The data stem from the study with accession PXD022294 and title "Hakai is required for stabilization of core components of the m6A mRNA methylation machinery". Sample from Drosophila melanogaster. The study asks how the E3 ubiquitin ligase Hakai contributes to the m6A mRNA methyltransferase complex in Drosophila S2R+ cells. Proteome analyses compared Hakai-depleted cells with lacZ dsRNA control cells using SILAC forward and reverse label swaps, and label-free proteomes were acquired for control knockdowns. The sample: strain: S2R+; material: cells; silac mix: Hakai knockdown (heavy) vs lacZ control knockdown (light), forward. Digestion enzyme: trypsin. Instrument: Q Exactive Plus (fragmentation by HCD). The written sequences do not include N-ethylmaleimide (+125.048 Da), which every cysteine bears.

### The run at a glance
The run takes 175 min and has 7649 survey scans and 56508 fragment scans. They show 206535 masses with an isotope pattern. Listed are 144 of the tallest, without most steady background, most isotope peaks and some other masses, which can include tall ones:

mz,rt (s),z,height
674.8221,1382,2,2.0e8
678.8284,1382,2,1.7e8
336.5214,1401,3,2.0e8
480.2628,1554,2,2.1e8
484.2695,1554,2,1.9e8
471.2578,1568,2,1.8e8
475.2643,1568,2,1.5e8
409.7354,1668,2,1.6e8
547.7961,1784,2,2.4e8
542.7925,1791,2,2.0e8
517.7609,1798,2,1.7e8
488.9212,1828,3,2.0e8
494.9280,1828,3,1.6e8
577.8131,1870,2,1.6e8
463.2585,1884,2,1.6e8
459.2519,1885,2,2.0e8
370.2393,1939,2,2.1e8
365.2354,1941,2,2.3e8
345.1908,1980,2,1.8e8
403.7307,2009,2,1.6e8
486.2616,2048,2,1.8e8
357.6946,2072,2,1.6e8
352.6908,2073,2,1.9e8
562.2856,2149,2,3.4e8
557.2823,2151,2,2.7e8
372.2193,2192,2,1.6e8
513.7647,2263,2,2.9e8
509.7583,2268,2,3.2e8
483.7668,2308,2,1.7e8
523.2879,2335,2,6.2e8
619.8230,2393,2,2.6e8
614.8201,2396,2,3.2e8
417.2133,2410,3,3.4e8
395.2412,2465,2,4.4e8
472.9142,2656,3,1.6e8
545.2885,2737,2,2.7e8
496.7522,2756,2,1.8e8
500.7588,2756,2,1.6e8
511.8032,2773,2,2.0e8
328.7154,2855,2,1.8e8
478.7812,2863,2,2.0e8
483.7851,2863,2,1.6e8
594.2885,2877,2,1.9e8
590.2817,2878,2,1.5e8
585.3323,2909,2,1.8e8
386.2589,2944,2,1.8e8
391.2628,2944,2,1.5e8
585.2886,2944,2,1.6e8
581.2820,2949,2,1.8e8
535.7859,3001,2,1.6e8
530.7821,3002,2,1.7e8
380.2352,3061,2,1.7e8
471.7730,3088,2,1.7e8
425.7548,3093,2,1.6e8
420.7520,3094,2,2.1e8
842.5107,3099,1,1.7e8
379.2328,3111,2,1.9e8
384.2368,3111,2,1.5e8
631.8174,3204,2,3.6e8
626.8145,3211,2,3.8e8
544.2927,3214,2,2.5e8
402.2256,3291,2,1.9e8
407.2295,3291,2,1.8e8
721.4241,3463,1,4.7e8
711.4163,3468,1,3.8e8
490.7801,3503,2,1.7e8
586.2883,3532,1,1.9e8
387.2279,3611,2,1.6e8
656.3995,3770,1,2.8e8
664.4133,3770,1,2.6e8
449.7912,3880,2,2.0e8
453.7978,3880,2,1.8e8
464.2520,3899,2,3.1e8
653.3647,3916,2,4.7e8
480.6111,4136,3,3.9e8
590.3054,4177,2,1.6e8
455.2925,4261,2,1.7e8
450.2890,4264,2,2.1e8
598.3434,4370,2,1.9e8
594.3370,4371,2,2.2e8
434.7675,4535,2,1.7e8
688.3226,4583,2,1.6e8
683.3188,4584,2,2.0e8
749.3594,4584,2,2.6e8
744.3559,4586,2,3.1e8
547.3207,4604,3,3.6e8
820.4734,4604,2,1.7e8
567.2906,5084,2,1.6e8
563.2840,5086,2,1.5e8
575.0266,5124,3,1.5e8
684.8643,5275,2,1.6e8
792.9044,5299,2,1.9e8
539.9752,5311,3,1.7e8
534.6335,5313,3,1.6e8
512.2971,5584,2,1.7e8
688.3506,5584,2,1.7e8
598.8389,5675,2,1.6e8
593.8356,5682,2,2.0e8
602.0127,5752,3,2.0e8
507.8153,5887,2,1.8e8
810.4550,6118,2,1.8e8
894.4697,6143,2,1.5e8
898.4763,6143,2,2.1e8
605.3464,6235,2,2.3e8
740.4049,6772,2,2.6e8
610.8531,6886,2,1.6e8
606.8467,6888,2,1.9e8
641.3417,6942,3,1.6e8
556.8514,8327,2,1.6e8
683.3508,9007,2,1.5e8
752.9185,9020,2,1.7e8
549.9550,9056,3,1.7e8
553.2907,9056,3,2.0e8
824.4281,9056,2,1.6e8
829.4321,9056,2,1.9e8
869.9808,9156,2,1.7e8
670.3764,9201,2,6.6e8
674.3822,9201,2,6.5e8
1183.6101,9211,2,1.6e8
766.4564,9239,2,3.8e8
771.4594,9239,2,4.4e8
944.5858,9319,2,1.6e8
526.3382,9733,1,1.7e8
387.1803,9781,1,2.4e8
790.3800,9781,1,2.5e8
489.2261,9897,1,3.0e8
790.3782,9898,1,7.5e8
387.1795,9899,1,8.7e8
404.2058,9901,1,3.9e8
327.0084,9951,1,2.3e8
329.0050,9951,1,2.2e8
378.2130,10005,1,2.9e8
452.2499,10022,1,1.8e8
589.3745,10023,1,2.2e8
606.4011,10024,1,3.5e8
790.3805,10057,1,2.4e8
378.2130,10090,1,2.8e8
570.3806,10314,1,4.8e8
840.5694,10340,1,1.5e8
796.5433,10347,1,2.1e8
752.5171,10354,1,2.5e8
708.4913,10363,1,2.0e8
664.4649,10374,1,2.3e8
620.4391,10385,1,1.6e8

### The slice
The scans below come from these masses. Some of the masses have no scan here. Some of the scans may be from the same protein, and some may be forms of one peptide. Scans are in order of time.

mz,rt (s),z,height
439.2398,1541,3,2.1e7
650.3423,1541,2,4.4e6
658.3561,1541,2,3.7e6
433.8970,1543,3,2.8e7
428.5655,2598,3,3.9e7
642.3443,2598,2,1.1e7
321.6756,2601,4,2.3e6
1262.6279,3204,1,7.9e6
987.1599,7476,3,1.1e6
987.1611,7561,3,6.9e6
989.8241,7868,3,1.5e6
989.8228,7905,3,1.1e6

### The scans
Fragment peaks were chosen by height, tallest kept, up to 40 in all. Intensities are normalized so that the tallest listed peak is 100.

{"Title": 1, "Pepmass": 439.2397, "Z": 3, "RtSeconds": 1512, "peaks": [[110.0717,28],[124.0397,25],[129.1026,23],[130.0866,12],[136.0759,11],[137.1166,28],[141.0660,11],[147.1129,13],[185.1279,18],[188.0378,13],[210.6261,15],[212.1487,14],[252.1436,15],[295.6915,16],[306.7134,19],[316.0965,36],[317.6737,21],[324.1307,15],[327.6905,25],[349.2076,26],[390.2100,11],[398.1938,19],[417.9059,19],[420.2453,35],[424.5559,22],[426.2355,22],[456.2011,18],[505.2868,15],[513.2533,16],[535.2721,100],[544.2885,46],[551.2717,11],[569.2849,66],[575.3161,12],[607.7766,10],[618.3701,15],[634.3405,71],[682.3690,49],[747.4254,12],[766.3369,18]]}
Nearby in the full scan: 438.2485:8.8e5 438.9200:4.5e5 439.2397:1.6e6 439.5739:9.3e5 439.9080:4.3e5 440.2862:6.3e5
Match: GM[Oxidation]DK[Label:13C(6)15N(2)]LIVDAHGK[Label:13C(6)15N(2)]
Assignment confidence: firm, 99%
Peak annotations: 212.15 y2 +GK[Label:13C(6)15N(2)], 349.21 y3 +H, 420.25 y4 +A, 210.63 y4^2, 535.27 y5 +D, 634.34 y6 +V, 317.67 y6^2, 747.43 y7 +I, 456.20 b4, 569.28 b5 +L, 682.37 b6 +I, 137.12 y1-H2O, 141.07 b2-CH4SO, 505.29 b5-CH4SO, 551.27 b5-H2O, 618.37 b6-CH4SO, 417.91 precursor-CH4SO^3, 252.14 internal DK[Label:13C(6)15N(2)], 324.13 internal DAH, 110.07 immonium H

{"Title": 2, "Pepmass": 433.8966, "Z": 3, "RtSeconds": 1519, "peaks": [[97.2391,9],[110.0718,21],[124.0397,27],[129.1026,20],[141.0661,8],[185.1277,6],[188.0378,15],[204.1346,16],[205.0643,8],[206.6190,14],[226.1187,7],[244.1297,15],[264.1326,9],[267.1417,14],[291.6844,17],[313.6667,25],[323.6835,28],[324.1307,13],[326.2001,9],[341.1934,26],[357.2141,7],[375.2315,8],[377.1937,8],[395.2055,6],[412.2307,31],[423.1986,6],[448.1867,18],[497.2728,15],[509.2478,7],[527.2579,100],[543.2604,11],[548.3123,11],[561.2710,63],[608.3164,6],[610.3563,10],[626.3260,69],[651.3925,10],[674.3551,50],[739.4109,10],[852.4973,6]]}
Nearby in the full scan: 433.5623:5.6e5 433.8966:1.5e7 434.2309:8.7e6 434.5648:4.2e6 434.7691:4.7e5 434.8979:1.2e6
Match: GM[Oxidation]DKLIVDAHGK
Assignment confidence: firm, 99%
Peak annotations: 204.13 y2 +GK, 341.19 y3 +H, 412.23 y4 +A, 206.62 y4^2, 527.26 y5 +D, 264.13 y5^2, 626.33 y6 +V, 313.67 y6^2, 739.41 y7 +I, 852.50 y8 +L, 548.31 y10^2 +DK, 205.06 b2 +GM[Oxidation], 448.19 b4 +DK, 561.27 b5 +L, 674.36 b6 +I, 129.10 y1-H2O, 395.21 y4-NH3, 509.25 y5-H2O, 608.32 y6-H2O, 141.07 b2-CH4SO, 497.27 b5-CH4SO, 543.26 b5-H2O, 610.36 b6-CH4SO, 244.13 internal DK, 324.13 internal DAH, 357.21 internal DKL, 423.20 internal VDAH, 110.07 immonium H

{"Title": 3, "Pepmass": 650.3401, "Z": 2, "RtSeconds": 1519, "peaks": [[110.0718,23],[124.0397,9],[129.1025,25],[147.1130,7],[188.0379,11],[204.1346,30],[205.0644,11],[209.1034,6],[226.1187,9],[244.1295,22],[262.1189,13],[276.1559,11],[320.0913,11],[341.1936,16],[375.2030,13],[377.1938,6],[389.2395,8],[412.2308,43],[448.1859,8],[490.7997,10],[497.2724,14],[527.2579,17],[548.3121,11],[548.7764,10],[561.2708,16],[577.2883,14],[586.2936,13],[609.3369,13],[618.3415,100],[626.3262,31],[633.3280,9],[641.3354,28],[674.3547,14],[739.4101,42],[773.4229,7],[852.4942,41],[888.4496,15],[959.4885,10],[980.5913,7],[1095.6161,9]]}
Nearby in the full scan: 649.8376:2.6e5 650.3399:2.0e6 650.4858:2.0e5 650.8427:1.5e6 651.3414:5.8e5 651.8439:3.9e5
The same neutral mass as scan 2, in a different charge state and at about the same time. Recurring here: scan 2's y2, y3, y4, y5, y6, y7, y8 and y10^2.
Match: GM[Oxidation]DKLIVDAHGK
Assignment confidence: firm, 99%
Peak annotations: 147.11 y1 +K, 204.13 y2 +G, 341.19 y3 +H, 412.23 y4 +A, 527.26 y5 +D, 626.33 y6 +V, 739.41 y7 +I, 852.49 y8 +L, 980.59 y9 +K, 490.80 y9^2, 1095.62 y10 +D, 548.31 y10^2, 205.06 b2 +GM[Oxidation], 320.09 b3 +D, 448.19 b4 +K, 561.27 b5 +L, 674.35 b6 +I, 773.42 b7 +V, 888.45 b8 +D, 959.49 b9 +A, 548.78 b10^2 +H, 577.29 b11^2 +G, 129.10 y1-H2O, 497.27 b5-CH4SO, 618.34 precursor-CH4SO^2, 641.34 precursor-H2O^2, 209.10 internal AH, 244.13 internal DK, 110.07 immonium H

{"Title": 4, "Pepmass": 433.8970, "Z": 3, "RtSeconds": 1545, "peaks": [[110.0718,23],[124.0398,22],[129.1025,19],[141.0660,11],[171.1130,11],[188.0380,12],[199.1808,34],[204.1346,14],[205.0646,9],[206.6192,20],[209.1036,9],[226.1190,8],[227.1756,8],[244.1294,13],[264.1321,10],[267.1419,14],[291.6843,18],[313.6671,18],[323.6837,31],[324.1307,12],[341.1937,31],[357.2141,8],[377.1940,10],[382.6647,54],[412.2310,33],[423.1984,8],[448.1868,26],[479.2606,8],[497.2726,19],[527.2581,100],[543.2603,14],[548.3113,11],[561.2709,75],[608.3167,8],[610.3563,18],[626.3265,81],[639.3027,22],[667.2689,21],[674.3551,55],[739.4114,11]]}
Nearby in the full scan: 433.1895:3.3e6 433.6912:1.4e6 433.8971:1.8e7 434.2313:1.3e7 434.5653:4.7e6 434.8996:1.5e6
The same precursor as scan 2 and at about the same time. Shared peaks include scan 2's y4, y4^2, y5, y5^2, y6, y6^2, y7 and y10^2.
Match: GM[Oxidation]DKLIVDAHGK
Assignment confidence: firm, 99%
Peak annotations: 204.13 y2 +GK, 341.19 y3 +H, 412.23 y4 +A, 206.62 y4^2, 527.26 y5 +D, 264.13 y5^2, 626.33 y6 +V, 313.67 y6^2, 739.41 y7 +I, 548.31 y10^2 +DKL, 205.06 b2 +GM[Oxidation], 448.19 b4 +DK, 561.27 b5 +L, 674.36 b6 +I, 129.10 y1-H2O, 608.32 y6-H2O, 141.07 b2-CH4SO, 497.27 b5-CH4SO, 543.26 b5-H2O, 610.36 b6-CH4SO, 199.18 internal LI-CO, 209.10 internal AH, 227.18 internal LI, 244.13 internal DK, 324.13 internal DAH, 357.21 internal DKL, 423.20 internal VDAH, 110.07 immonium H

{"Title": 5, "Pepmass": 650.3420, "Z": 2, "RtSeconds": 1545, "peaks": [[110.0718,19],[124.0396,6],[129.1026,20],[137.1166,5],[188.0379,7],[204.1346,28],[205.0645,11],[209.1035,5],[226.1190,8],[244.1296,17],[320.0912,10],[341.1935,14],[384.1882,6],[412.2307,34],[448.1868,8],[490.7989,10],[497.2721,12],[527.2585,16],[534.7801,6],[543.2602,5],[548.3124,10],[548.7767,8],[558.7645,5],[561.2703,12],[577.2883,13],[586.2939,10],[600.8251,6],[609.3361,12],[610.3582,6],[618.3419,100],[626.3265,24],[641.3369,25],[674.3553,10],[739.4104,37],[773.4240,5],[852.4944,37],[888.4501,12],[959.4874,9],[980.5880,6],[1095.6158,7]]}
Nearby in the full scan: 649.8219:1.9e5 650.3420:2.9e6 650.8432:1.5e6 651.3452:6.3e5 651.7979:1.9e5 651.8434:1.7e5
The same neutral mass as scan 4, in a different charge state and at about the same time. Recurring here: scan 4's b6, y2, y3, y4, y5, y6, y7 and y10^2.
Match: GM[Oxidation]DKLIVDAHGK
Assignment confidence: firm, 99%
Peak annotations: 204.13 y2 +GK, 341.19 y3 +H, 412.23 y4 +A, 527.26 y5 +D, 626.33 y6 +V, 739.41 y7 +I, 852.49 y8 +L, 980.59 y9 +K, 490.80 y9^2, 1095.62 y10 +D, 548.31 y10^2, 205.06 b2 +GM[Oxidation], 320.09 b3 +D, 448.19 b4 +K, 561.27 b5 +L, 674.36 b6 +I, 773.42 b7 +V, 888.45 b8 +D, 959.49 b9 +A, 548.78 b10^2 +H, 577.29 b11^2 +G, 129.10 y1-H2O, 384.19 b4-CH4SO, 497.27 b5-CH4SO, 543.26 b5-H2O, 610.36 b6-CH4SO, 618.34 precursor-CH4SO^2, 641.34 precursor-H2O^2, 209.10 internal AH, 244.13 internal DK, 110.07 immonium H

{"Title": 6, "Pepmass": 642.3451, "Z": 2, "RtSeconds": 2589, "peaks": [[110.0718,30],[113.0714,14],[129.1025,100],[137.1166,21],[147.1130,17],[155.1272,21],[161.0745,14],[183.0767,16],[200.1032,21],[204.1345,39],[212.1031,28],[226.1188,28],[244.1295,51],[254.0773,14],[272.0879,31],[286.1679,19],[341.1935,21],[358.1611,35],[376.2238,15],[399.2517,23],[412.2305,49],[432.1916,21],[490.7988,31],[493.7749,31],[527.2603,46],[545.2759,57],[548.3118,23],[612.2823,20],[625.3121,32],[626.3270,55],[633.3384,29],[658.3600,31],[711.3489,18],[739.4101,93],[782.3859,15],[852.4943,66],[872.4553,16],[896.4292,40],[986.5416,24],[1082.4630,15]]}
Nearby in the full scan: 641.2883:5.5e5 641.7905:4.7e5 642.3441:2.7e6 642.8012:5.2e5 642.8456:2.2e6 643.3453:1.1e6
Compared with scan 3, this peptide measures about 15.99 Da lighter. The peaks in common include that scan's y3, y4, y5, y6, y7, y8, y9^2 and y10^2. Shifted by that mass: scan 3's b4 to 432.19, b5 to 545.28, b6 to 658.36, b8 to 872.46.
Match: GMDKLIVDAHGK
Assignment confidence: firm, 99%
Peak annotations: 147.11 y1 +K, 204.13 y2 +G, 341.19 y3 +H, 412.23 y4 +A, 527.26 y5 +D, 626.33 y6 +V, 739.41 y7 +I, 852.49 y8 +L, 490.80 y9^2 +K, 548.31 y10^2 +D, 432.19 b4, 545.28 b5 +L, 658.36 b6 +I, 872.46 b8 +VD, 129.10 y1-H2O, 161.07 a2, 633.34 precursor-H2O^2, 244.13 internal DK, 110.07 immonium H

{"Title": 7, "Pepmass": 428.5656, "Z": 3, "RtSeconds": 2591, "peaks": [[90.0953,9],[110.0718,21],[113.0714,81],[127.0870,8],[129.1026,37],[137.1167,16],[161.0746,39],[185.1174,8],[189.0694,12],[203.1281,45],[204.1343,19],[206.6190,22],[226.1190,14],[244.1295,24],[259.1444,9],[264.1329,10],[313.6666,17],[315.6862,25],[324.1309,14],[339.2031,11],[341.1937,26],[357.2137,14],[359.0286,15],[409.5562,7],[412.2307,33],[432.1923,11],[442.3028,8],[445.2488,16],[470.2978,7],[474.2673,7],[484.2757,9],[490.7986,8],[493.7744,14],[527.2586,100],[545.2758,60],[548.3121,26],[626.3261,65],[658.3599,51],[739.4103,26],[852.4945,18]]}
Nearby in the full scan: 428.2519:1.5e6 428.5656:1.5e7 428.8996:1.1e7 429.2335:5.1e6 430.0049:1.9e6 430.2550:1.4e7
The same neutral mass as scan 6, in a different charge state and at about the same time. The peaks in common include scan 6's y3, y4, y5, y6, y7, y8, y9^2 and y10^2.
Match: GMDKLIVDAHGK
Assignment confidence: firm, 99%
Peak annotations: 204.13 y2 +GK, 341.19 y3 +H, 412.23 y4 +A, 206.62 y4^2, 527.26 y5 +D, 264.13 y5^2, 626.33 y6 +V, 313.67 y6^2, 739.41 y7 +I, 852.49 y8 +L, 490.80 y9^2 +K, 548.31 y10^2 +D, 409.56 y11^3 +M, 189.07 b2 +GM, 432.19 b4 +DK, 545.28 b5 +L, 658.36 b6 +I, 129.10 y1-H2O, 161.07 a2, 244.13 internal DK, 324.13 internal DAH, 357.21 internal DKL, 470.30 internal DKLI, 110.07 immonium H

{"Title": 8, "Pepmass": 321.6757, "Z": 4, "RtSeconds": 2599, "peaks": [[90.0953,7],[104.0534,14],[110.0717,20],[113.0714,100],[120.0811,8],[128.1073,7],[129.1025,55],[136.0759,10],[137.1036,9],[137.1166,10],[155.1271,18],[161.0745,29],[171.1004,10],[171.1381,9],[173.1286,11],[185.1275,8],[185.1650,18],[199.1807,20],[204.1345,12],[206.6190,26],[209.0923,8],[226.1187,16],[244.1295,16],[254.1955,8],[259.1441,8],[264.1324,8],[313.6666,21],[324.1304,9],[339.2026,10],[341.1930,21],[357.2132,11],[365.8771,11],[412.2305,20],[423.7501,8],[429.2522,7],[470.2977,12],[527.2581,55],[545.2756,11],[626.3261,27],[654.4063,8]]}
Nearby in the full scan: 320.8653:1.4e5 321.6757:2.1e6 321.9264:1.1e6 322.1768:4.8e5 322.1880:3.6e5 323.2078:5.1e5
The same neutral mass as scan 7, at another charge and at about the same time. Shared peaks include that scan's y2, y3, y4, y4^2, y5, y5^2, y6 and y6^2.
Match: GMDKLIVDAHGK
Assignment confidence: firm, 99%
Peak annotations: 204.13 y2 +GK, 341.19 y3 +H, 171.10 y3^2, 412.23 y4 +A, 206.62 y4^2, 527.26 y5 +D, 264.13 y5^2, 626.33 y6 +V, 313.67 y6^2, 365.88 y10^3, 545.28 b5, 129.10 y1-H2O, 161.07 a2, 244.13 internal DK, 324.13 internal DAH, 357.21 internal DKL, 470.30 internal DKLI, 104.05 immonium M, 110.07 immonium H

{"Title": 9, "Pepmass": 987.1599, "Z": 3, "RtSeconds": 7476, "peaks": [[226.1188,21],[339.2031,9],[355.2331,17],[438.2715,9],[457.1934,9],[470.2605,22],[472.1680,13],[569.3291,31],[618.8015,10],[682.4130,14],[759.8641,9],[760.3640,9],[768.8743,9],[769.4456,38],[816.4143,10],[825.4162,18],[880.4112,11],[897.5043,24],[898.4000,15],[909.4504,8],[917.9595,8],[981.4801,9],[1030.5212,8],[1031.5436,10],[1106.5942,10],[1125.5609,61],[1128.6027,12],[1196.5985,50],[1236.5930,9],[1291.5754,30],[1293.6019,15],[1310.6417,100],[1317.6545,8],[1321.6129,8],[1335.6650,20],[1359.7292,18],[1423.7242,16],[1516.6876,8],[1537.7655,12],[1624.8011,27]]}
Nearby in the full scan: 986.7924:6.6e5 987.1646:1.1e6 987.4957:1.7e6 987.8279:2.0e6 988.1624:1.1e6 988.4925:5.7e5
Match: EGTDSSQGK[Label:13C(6)15N(2)]PQLVSNINACQSIVDAVR[Label:13C(6)15N(4)]
Assignment confidence: firm, 99%
Peak annotations: 355.23 y3 +AVR[Label:13C(6)15N(4)], 470.26 y4 +D, 569.33 y5 +V, 682.41 y6 +I, 769.45 y7 +S, 897.50 y8 +Q, 1125.56 y9 +C, 1196.60 y10 +A, 1310.64 y11 +N, 1423.72 y12 +I, 1537.77 y13 +N, 1624.80 y14 +S, 1031.54 y18^2, 898.40 b9, 1236.59 b12 +PQL, 618.80 b12^2, 1335.67 b13 +V, 768.87 b15^2 +SN, 825.42 b16^2 +I, 917.96 b18^2 +NA, 472.17 b5-H2O, 1317.65 b13-H2O, 759.86 b15-H2O^2, 760.36 b15-NH3^2, 816.41 b16-H2O^2, 909.45 b18-NH3^2, 981.48 precursor-NH3^3, 226.12 internal PQ, 339.20 internal PQL, 438.27 internal PQLV

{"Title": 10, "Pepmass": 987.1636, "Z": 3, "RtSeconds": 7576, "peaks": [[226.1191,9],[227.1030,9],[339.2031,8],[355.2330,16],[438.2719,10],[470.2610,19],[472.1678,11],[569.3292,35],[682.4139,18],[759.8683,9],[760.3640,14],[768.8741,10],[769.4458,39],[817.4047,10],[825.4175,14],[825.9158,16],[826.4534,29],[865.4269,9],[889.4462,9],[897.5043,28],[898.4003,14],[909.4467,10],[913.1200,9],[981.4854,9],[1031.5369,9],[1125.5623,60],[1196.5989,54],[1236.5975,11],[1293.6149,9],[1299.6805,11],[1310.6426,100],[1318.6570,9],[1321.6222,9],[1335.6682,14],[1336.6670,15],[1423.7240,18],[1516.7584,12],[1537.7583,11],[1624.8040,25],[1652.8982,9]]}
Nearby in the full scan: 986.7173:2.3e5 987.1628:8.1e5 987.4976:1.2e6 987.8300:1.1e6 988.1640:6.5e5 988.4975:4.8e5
Same precursor as scan 9, but 2 min later. The peaks in common include that scan's y8, y9, y10, y11, y12, y13, y14 and y18^2.
Match: EGTDSSQGK[Label:13C(6)15N(2)]PQLVSNINACQSIVDAVR[Label:13C(6)15N(4)]
Assignment confidence: firm, 99%
Peak annotations: 355.23 y3 +AVR[Label:13C(6)15N(4)], 470.26 y4 +D, 569.33 y5 +V, 682.41 y6 +I, 769.45 y7 +S, 897.50 y8 +Q, 1125.56 y9 +C, 1196.60 y10 +A, 1310.64 y11 +N, 1423.72 y12 +I, 1537.76 y13 +N, 1624.80 y14 +S, 1031.54 y18^2, 1336.67 y24^2, 898.40 b9, 1236.60 b12 +PQL, 1335.67 b13 +V, 768.87 b15^2 +SN, 825.42 b16^2 +I, 1293.61 y11-NH3, 472.17 b5-H2O, 759.87 b15-H2O^2, 760.36 b15-NH3^2, 909.45 b18-NH3^2, 981.49 precursor-NH3^3, 226.12 internal PQ, 339.20 internal PQL, 438.27 internal PQLV, 825.92 b16^2 iso1

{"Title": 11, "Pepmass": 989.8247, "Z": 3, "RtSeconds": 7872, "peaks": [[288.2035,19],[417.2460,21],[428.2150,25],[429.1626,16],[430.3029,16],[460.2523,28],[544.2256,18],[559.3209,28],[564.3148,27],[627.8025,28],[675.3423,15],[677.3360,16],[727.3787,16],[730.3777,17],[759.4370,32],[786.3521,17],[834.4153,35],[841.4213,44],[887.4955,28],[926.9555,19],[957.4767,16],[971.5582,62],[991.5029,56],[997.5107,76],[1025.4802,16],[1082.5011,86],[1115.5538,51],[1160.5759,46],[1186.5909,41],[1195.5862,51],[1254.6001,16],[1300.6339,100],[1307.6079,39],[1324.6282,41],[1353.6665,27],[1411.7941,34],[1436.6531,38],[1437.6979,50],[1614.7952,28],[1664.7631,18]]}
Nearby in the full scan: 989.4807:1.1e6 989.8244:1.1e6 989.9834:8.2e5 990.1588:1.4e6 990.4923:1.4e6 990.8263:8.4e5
Match: no confident match

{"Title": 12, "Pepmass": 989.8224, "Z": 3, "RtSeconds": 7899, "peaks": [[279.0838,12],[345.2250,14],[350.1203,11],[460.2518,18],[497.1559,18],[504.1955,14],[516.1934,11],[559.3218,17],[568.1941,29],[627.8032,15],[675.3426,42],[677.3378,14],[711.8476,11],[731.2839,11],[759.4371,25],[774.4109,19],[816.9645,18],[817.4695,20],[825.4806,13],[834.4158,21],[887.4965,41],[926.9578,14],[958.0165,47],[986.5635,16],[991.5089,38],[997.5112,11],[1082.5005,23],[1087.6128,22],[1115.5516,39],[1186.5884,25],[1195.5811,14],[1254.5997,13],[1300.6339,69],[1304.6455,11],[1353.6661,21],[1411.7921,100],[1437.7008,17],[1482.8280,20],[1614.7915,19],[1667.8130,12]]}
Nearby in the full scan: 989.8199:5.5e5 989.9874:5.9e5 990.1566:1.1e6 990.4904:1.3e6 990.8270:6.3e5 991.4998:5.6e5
Match: unassigned

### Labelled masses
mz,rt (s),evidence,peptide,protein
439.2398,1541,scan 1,GM[Oxidation]DK[Label:13C(6)15N(2)]LIVDAHGK[Label:13C(6)15N(2)],CCT7
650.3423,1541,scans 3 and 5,GM[Oxidation]DKLIVDAHGK,CCT7
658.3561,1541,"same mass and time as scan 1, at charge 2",GM[Oxidation]DK[Label:13C(6)15N(2)]LIVDAHGK[Label:13C(6)15N(2)],CCT7
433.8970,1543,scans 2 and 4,GM[Oxidation]DKLIVDAHGK,CCT7
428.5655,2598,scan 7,GMDKLIVDAHGK,CCT7
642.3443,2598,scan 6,GMDKLIVDAHGK,CCT7
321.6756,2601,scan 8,GMDKLIVDAHGK,CCT7
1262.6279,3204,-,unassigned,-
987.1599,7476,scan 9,EGTDSSQGK[Label:13C(6)15N(2)]PQLVSNINACQSIVDAVR[Label:13C(6)15N(4)],CCT7
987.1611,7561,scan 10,EGTDSSQGK[Label:13C(6)15N(2)]PQLVSNINACQSIVDAVR[Label:13C(6)15N(4)],CCT7
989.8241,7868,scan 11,unassigned,-
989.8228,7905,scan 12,unassigned,-

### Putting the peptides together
- Scans 1, 2, 3, 4, 5, 6, 7, 8, 9 and 10: 2 peptides of T-complex protein 1 subunit eta (CCT7, Q9VHL2). These scans cover residues 10-36 and 43-54 of its 544 residues.